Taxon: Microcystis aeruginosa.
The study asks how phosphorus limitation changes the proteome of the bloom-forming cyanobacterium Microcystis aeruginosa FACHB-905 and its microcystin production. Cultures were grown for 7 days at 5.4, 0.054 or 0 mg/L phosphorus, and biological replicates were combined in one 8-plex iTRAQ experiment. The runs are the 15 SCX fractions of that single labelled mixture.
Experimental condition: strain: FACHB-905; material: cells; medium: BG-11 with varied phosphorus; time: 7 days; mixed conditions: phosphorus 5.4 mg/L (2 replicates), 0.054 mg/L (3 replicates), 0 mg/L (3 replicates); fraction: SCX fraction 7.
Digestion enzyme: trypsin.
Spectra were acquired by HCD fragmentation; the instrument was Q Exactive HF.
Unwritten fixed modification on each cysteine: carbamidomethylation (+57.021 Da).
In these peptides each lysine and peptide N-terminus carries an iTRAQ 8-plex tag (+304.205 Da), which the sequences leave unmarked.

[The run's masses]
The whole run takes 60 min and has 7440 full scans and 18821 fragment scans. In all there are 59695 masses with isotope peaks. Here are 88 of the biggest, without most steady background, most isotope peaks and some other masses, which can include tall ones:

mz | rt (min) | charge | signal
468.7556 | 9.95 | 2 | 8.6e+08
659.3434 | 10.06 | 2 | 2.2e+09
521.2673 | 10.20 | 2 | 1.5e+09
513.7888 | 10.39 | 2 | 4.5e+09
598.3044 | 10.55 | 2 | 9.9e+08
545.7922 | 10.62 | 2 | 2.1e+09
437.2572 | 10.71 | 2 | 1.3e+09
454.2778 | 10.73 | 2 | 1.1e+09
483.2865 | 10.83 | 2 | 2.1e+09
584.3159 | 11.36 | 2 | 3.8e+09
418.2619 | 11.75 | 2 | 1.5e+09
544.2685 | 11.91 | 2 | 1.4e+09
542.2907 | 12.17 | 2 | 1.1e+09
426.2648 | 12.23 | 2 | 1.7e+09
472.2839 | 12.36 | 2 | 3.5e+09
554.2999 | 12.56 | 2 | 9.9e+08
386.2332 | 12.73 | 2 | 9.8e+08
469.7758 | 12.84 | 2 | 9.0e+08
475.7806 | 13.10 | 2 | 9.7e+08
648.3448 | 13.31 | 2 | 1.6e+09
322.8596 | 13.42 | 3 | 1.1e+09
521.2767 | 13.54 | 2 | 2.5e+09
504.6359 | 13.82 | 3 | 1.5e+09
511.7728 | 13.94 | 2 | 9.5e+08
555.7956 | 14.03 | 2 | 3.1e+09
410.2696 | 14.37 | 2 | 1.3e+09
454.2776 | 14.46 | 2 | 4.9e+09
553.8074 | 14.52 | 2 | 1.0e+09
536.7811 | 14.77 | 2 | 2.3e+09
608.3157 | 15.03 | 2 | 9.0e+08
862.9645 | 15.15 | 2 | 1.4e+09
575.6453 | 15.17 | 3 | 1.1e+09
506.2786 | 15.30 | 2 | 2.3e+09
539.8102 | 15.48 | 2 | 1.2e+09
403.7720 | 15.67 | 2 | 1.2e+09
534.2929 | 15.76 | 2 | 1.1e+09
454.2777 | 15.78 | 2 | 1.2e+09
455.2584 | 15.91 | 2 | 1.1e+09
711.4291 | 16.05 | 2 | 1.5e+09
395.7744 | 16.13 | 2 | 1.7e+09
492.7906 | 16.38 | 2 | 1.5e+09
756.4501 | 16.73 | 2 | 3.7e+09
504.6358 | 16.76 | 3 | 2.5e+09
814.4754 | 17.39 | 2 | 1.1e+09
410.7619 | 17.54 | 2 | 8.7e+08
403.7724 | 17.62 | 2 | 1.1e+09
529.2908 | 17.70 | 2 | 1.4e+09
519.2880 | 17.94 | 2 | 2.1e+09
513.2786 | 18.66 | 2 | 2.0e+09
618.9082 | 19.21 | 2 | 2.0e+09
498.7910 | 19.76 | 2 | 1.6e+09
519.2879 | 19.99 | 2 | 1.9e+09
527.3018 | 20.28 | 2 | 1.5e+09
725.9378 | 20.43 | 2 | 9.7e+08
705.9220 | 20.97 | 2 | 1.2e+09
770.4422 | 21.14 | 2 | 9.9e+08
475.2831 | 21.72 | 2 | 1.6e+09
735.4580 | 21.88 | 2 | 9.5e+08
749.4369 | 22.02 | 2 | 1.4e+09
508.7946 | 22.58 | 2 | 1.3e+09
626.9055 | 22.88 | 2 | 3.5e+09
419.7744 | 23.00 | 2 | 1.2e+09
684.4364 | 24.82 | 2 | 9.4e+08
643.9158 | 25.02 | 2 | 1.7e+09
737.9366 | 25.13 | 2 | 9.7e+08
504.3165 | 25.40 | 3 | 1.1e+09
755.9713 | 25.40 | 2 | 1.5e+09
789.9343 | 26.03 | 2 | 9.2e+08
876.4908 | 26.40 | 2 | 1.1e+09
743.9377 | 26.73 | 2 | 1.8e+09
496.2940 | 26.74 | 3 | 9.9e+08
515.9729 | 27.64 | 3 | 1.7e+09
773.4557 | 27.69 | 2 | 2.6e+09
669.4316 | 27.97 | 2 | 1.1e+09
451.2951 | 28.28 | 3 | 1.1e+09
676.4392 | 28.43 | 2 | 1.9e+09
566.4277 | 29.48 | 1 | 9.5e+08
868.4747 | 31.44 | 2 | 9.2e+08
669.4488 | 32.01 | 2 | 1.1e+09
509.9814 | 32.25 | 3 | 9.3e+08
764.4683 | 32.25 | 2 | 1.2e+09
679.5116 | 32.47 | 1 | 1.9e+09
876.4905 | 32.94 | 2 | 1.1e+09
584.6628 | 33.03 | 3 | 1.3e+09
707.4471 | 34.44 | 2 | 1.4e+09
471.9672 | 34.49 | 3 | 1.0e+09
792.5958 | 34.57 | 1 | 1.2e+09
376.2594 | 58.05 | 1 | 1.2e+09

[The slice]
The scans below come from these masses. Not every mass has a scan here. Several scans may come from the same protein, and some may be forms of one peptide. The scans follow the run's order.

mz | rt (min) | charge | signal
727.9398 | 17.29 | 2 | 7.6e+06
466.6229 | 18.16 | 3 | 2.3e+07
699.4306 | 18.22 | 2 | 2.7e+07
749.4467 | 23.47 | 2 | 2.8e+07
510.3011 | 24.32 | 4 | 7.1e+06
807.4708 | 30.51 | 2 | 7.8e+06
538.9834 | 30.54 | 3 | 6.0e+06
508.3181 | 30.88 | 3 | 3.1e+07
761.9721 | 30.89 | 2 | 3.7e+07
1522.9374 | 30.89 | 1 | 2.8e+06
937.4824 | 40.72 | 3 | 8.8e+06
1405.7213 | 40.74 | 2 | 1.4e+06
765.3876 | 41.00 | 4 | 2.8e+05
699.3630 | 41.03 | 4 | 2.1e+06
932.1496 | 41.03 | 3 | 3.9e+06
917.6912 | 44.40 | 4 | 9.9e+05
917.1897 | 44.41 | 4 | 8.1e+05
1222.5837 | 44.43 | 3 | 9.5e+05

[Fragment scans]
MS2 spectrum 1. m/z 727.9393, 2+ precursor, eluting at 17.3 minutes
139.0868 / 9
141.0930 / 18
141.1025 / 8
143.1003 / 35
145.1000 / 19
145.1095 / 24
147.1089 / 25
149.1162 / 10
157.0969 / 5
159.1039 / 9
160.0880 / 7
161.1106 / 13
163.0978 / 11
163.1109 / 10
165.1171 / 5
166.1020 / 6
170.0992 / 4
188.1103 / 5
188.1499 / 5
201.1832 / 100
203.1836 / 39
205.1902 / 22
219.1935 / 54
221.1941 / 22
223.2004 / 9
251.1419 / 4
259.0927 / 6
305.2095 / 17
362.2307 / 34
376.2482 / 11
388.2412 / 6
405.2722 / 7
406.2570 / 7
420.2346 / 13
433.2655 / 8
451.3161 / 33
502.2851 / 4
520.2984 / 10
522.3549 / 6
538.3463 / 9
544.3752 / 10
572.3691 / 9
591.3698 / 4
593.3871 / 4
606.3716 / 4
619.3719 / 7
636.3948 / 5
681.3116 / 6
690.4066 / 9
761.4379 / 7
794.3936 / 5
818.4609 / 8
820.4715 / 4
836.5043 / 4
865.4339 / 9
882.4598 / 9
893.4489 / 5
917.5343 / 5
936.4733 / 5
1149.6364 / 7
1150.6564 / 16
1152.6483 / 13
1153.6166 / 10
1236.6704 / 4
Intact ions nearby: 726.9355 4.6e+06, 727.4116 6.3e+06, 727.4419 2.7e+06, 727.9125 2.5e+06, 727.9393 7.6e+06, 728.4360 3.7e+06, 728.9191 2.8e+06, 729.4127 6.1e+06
Explained peaks:
intact tag: 305.21
b1: 362.23
a2: 405.27
b2: 433.27
y1: 451.32
b3-H2O: 502.29
b3: 520.30
y2: 538.35
a4: 591.37
b4: 619.37
b5: 690.41
b6: 761.44
b7: 818.46
y6: 836.50
b8: 917.53
Interpretation: GASVAAGVSK
Confidence: 0.99

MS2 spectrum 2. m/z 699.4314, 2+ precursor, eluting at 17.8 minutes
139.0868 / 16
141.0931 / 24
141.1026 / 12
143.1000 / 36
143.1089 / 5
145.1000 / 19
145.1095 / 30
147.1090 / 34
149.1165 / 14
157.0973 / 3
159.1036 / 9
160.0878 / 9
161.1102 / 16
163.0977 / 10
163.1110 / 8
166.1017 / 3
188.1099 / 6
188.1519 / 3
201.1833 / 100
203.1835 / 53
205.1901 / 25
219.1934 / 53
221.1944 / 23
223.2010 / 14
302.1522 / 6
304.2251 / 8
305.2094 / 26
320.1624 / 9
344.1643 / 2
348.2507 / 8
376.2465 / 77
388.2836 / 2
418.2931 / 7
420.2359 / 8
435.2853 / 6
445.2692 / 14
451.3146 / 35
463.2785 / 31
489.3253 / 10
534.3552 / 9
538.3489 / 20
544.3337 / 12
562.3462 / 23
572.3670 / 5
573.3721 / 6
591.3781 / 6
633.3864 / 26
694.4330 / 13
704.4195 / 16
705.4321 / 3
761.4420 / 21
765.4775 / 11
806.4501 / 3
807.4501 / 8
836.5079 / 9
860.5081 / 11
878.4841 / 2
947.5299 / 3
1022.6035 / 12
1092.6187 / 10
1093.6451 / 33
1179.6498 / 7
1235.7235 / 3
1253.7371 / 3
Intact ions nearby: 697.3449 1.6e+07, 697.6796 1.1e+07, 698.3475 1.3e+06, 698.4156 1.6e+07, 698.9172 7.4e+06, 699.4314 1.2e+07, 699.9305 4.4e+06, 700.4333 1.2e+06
Against scan 1, this peptide measures about 57.02 Da lighter. Recurring here: that scan's y1, y2 and y6. Shifted by that mass: that scan's b2 to 376.25 (b1 here), b3 to 463.28 (b2 here), b4 to 562.35 (b3 here), b5 to 633.39 (b4 here), b6 to 704.42 (b5 here).
Explained peaks:
intact tag: 305.21
a1: 348.25
b1: 376.25
a2: 435.29
b2-H2O: 445.27
y1: 451.31
b2: 463.28
a3: 534.36
y2: 538.35
b3-H2O: 544.33
b3: 562.35
b4: 633.39
y4: 694.43
b5: 704.42
b6: 761.44
y5: 765.48
y6: 836.51
b7: 860.51
b8: 947.53
y8: 1022.60
Interpretation: ASVAAGVSK
Confidence: 0.99

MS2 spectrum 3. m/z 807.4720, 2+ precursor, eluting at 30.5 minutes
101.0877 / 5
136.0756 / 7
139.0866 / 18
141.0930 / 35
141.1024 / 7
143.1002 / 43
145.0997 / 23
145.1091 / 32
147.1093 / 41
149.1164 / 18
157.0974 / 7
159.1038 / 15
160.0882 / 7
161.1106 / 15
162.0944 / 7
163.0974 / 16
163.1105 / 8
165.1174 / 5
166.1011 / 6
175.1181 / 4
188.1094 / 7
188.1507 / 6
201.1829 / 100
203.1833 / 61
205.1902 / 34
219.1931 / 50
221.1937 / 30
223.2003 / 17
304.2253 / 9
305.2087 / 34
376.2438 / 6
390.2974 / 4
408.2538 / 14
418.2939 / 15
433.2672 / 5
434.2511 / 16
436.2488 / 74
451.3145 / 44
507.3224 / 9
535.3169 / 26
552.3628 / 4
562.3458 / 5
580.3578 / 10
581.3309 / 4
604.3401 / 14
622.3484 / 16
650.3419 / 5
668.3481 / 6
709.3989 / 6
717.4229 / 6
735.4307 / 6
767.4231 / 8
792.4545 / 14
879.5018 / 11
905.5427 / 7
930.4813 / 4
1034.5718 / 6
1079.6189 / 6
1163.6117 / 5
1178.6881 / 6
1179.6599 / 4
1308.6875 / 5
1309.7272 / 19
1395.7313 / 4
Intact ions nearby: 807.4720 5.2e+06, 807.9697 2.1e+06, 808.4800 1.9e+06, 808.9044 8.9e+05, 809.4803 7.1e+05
Explained peaks:
intact tag: 305.21
a1: 408.25
b1: 436.25
y1: 451.31
a2: 507.32
b2: 535.32
y2-H2O: 562.35
y2: 580.36
y8-NH3²⁺: 581.33
b3-H2O: 604.34
b3: 622.35
y3: 709.40
b4-H2O: 717.42
b4: 735.43
b5: 792.45
y5: 879.50
b6: 905.54
b7: 1034.57
y7: 1079.62
b8: 1163.61
y8: 1178.69
Interpretation: MVSLGLEEK
Confidence: 0.99

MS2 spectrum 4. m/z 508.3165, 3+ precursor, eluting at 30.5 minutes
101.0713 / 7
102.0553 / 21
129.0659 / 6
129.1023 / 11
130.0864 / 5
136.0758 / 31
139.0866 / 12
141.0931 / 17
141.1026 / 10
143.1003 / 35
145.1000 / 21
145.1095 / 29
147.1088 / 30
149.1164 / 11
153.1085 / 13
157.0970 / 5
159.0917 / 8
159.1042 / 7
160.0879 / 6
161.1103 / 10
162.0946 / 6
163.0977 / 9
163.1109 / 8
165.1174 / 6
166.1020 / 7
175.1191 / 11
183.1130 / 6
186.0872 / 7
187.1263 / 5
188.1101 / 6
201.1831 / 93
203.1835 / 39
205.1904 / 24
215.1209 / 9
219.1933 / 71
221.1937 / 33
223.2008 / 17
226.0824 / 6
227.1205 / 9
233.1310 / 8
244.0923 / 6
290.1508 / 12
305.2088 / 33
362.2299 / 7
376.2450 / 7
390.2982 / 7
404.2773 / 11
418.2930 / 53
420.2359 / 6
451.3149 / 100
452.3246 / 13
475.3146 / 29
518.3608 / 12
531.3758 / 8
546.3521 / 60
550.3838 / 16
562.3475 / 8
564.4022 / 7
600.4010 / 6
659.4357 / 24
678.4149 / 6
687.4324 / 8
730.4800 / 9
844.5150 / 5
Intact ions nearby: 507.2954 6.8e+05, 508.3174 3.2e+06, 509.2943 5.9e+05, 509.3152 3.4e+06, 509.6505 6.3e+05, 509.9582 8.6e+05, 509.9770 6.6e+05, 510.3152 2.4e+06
Explained peaks:
immonium E: 102.06
intact tag: 305.21
a1: 390.30
b1: 418.29
y1: 451.31
b2: 475.31
a3: 518.36
b3: 546.35
y2: 550.38
b4: 659.44
b6: 844.52
Interpretation: LGAIANEVK
Confidence: 0.99

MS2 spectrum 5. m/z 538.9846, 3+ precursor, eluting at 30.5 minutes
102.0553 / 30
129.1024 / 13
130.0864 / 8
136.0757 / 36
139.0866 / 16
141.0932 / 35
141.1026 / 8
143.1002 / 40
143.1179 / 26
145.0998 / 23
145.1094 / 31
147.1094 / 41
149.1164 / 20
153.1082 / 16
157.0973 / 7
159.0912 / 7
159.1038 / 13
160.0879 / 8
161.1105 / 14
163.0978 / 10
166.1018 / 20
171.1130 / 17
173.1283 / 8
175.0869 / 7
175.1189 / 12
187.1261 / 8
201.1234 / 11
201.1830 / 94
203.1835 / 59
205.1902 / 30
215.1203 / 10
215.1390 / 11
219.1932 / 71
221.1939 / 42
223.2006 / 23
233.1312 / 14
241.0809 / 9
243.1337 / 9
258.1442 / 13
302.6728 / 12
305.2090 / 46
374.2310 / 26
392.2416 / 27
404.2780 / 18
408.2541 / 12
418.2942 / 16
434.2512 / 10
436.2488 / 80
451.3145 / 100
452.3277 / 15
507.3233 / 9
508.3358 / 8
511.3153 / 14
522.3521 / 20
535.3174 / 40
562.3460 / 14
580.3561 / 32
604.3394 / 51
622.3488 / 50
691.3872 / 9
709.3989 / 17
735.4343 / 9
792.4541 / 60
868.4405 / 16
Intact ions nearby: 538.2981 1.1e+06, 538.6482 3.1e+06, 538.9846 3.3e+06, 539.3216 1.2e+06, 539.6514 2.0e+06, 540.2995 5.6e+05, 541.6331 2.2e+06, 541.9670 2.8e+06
Explained peaks:
immonium E: 102.06
internal-SLG: 258.14
intact tag: 305.21
a1: 408.25
b1: 436.25
y1: 451.31
a2: 507.32
b2: 535.32
y2-H2O: 562.35
y2: 580.36
b3-H2O: 604.34
b3: 622.35
y3-H2O: 691.39
y3: 709.40
b4: 735.43
b5: 792.45
Interpretation: MVSLGLEEK isolated at M+1
Confidence: 0.99

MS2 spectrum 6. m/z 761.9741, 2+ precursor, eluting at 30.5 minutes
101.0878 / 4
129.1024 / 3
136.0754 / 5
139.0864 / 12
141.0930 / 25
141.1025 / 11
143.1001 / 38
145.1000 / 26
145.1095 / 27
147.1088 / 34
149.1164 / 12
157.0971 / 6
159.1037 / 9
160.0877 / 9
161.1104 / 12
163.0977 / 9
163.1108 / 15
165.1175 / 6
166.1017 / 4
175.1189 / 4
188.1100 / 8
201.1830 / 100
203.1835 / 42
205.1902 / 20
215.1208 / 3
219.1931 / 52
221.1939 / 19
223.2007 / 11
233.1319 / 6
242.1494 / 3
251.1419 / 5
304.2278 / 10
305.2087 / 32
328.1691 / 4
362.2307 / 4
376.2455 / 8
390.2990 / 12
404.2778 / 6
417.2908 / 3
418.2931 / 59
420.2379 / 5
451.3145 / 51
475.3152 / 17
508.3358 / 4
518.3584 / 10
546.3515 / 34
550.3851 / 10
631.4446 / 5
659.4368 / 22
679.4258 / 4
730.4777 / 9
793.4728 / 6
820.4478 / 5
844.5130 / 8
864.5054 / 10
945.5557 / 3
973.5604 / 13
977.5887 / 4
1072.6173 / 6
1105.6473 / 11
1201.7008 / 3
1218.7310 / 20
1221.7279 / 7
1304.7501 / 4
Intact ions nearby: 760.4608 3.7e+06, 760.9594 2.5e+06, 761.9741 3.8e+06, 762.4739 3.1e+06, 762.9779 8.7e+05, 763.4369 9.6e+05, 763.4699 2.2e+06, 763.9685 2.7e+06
Same neutral mass as scan 4, in a different charge state and at about the same time. Shared peaks include scan 4's b1, b2, b3, b4, b6, y1 and y2.
Explained peaks:
internal-GAI: 242.15
intact tag: 305.21
a1: 390.30
b1: 418.29
y1: 451.31
b2: 475.32
a3: 518.36
b3: 546.35
y2: 550.39
a4: 631.44
b4: 659.44
y3: 679.43
b5: 730.48
y4: 793.47
b6: 844.51
y5: 864.51
b7: 973.56
y6: 977.59
b8: 1072.62
y8: 1105.65
Interpretation: LGAIANEVK
Confidence: 0.99

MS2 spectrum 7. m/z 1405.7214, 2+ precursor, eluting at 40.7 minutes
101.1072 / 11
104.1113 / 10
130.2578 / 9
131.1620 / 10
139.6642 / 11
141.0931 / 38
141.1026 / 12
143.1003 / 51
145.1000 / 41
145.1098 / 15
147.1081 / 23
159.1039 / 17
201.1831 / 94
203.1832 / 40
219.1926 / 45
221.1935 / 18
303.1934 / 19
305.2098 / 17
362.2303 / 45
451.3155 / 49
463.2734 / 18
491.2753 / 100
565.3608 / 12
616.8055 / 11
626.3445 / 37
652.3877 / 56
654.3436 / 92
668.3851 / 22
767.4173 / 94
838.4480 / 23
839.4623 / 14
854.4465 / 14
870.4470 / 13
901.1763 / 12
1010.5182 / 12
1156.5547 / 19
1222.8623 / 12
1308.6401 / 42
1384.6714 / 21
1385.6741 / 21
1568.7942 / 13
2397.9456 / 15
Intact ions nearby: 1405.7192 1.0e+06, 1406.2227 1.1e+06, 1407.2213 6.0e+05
Explained peaks:
intact tag: 305.21
b1: 362.23
y1: 451.32
a2: 463.27
b2: 491.28
y2: 565.36
a3: 626.34
y3: 652.39
b3: 654.34
b4: 767.42
y5: 838.45
b5: 854.45
b8: 1156.55
b10: 1384.67
b10 M+1: 1385.67
b12: 1568.79
Interpretation: GEYLSSSQLDALSAM(+15.99)VADSNK
Confidence: 0.99

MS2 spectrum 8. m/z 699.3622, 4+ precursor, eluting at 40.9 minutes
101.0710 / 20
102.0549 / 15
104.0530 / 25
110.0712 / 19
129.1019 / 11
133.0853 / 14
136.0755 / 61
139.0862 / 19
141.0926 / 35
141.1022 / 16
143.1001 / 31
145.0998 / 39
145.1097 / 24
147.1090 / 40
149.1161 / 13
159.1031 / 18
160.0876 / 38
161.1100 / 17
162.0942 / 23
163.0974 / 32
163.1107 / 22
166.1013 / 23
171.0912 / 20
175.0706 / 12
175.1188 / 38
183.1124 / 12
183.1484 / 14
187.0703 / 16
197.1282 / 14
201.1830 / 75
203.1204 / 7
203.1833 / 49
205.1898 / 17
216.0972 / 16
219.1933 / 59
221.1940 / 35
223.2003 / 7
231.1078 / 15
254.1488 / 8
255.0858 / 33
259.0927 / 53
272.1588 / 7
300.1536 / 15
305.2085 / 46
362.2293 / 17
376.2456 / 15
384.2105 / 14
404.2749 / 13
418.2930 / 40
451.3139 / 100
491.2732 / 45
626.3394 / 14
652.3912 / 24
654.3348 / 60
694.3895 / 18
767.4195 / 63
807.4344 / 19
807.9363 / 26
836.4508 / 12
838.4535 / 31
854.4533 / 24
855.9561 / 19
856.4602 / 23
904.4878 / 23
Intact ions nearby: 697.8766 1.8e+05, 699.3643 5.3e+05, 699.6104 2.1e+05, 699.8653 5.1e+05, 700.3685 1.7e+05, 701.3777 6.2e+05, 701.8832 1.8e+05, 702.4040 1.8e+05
Against scan 7, the neutral mass is about 16.01 Da lighter. Recurring here: that scan's b1, b2, b3, b4, b5, y1, y3 and y5.
Explained peaks:
immonium Q: 101.07
immonium E: 102.05
immonium M: 104.05
immonium Y: 136.08
internal-ALS-H2O: 254.15
internal-ALS: 272.16
internal-LDA: 300.15
intact tag: 305.21
b1: 362.23
y4²⁺: 384.21
y1: 451.31
b2: 491.27
a3: 626.34
y3: 652.39
b3: 654.33
b4: 767.42
b5-H2O: 836.45
y5: 838.45
b5: 854.45
Interpretation: GEYLSSSQLDALSAMVADSNK
Confidence: 0.90

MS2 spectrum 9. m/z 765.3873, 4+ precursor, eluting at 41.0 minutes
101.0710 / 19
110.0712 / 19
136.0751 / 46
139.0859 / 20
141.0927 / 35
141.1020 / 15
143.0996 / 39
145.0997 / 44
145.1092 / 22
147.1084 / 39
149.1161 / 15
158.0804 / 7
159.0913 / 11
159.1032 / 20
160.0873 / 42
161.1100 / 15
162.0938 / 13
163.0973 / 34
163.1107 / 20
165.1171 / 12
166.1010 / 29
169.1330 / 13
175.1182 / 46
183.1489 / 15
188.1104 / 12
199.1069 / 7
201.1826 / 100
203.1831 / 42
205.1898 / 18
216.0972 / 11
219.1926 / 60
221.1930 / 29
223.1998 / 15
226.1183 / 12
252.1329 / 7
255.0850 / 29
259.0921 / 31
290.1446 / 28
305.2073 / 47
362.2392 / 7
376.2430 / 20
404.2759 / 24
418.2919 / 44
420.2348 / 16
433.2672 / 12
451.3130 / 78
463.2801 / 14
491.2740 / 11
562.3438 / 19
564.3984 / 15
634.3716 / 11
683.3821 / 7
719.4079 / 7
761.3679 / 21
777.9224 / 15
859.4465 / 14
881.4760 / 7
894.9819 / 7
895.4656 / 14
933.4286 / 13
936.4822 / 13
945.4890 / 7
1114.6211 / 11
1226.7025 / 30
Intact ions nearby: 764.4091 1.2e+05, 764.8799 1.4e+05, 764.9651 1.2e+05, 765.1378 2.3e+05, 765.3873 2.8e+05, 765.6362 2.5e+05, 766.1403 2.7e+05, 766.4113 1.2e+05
Explained peaks:
immonium Y: 136.08
y1: 175.12
y2: 290.14
intact tag: 305.21
b1: 420.23
y7: 761.37
b10²⁺: 777.92
b11²⁺: 859.45
b12²⁺: 894.98
y9: 933.43
b13-H2O²⁺: 936.48
b13²⁺: 945.49
Interpretation: DM(+15.99)EIILRYVTYATFSGDGSVLDDR isolated at M+2
Confidence: 0.70
Close rivals: anything else 0.30

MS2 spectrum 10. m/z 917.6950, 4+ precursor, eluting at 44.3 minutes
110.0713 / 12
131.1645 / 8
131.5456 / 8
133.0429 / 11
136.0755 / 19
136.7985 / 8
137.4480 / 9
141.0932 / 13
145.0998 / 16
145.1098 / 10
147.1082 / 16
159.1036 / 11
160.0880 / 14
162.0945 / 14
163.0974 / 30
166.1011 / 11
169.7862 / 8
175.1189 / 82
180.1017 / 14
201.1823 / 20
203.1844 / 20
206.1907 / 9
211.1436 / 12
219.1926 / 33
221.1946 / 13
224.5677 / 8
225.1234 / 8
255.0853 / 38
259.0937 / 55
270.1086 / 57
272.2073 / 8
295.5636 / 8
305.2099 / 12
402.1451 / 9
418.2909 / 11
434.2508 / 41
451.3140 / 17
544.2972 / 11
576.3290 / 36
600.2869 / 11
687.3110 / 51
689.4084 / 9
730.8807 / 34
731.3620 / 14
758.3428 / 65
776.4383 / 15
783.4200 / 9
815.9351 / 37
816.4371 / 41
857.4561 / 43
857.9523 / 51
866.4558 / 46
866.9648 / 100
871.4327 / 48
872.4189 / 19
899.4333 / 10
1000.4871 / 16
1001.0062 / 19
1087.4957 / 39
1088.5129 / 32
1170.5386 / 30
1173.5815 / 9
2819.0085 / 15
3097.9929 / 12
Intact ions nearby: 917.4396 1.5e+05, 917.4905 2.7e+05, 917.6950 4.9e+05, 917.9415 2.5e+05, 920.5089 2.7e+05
Explained peaks:
immonium C(cam): 133.04
immonium Y: 136.08
y1: 175.12
internal-PGD: 270.11
intact tag: 305.21
b1: 434.25
b3: 576.33
y4: 600.29
y5: 687.31
b4: 689.41
b11²⁺: 730.88
y6: 758.34
b5: 776.44
b13²⁺: 815.94
b13²⁺ M+1: 816.44
b14-H2O²⁺: 857.46
b14-NH3²⁺: 857.95
b14²⁺: 866.46
b14²⁺ M+1: 866.96
y7: 871.43
y8: 1000.49
b17²⁺: 1001.01
y9: 1087.50
y10-CH4SO: 1170.54
Interpretation: EAALSIANDRN(+0.98)GITPGDCSALM(+15.99)SEIASYFDR isolated at M+2
Confidence: 0.75
Close rivals: EAALSIAN(+0.98)DRNGITPGDCSALM(+15.99)SEIASYFDR isolated at M+2 0.15

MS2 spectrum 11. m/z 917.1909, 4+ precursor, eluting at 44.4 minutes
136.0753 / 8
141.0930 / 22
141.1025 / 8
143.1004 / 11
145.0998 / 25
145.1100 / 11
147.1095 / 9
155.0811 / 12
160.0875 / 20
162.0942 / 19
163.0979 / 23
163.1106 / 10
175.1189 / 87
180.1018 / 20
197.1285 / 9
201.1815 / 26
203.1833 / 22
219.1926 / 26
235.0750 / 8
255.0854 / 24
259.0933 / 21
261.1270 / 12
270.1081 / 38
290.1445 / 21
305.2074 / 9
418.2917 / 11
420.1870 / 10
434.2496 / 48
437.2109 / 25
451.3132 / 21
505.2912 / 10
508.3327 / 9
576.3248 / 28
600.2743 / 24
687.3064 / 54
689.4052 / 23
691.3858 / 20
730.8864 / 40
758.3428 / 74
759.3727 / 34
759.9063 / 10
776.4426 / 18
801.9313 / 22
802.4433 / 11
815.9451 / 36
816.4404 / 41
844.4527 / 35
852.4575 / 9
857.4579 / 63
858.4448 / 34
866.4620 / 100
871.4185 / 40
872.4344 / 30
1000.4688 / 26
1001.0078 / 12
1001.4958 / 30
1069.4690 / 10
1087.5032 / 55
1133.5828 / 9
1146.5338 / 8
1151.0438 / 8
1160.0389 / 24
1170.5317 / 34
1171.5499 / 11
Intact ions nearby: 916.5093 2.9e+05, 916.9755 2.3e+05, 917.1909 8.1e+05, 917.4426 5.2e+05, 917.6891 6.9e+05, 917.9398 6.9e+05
Explained peaks:
immonium Y: 136.08
internal-PG: 155.08
y1: 175.12
internal-M(+15.99)S: 235.08
internal-LM(+15.99): 261.13
internal-PGD: 270.11
y2: 290.14
y3-NH3: 420.19
b1: 434.25
y3: 437.21
b2: 505.29
b3: 576.32
y4: 600.27
y5: 687.31
b4: 689.41
b11²⁺: 730.89
y6: 758.34
b5: 776.44
b13²⁺: 815.95
b13²⁺ M+1: 816.44
b14-H2O²⁺: 857.46
b14²⁺: 866.46
y7: 871.42
y8: 1000.47
b17²⁺: 1001.01
y9: 1087.50
b20-H2O²⁺: 1151.04
y10-CH4SO: 1170.53
Interpretation: EAALSIANDRN(+0.98)GITPGDCSALM(+15.99)SEIASYFDR
Confidence: 0.85
Close rivals: EAALSIAN(+0.98)DRNGITPGDCSALM(+15.99)SEIASYFDR 0.10
Positional isomers that this scan does not fully resolve.

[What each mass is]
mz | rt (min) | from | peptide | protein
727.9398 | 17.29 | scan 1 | GASVAAGVSK | cpcB1
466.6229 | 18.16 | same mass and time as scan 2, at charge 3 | ASVAAGVSK | cpcB1
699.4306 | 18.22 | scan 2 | ASVAAGVSK | cpcB1
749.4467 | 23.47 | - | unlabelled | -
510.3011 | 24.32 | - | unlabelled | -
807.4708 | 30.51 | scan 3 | MVSLGLEEK | phaB
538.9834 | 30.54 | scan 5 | MVSLGLEEK isolated at M+1 | phaB
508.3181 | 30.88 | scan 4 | LGAIANEVK | pheS
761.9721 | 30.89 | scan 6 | LGAIANEVK | pheS
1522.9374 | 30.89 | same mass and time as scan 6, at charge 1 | LGAIANEVK | pheS
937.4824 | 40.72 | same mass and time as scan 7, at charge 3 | GEYLSSSQLDALSAM(+15.99)VADSNK | cpcB1
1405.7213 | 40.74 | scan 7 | GEYLSSSQLDALSAM(+15.99)VADSNK | cpcB1
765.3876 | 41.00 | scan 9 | DM(+15.99)EIILRYVTYATFSGDGSVLDDR isolated at M+2 (uncertain) | cpcB1, if the peptide is right
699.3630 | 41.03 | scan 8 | GEYLSSSQLDALSAMVADSNK | cpcB1
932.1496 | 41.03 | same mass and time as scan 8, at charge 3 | GEYLSSSQLDALSAMVADSNK | cpcB1
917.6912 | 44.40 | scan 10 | EAALSIANDRN(+0.98)GITPGDCSALM(+15.99)SEIASYFDR isolated at M+2 (uncertain) | cpcB1
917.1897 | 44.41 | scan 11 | EAALSIANDRN(+0.98)GITPGDCSALM(+15.99)SEIASYFDR (site uncertain) | cpcB1
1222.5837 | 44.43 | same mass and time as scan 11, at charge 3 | EAALSIANDRN(+0.98)GITPGDCSALM(+15.99)SEIASYFDR (site uncertain) | cpcB1

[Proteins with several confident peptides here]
- Scans 1, 2, 7, 8, 10 and 11: 4 peptides of Phycocyanin beta subunit (cpcB1, B0JHB5). These scans cover residues 16-36, 124-133 and 136-166 of its 172 residues. Scan 9 may belong here too.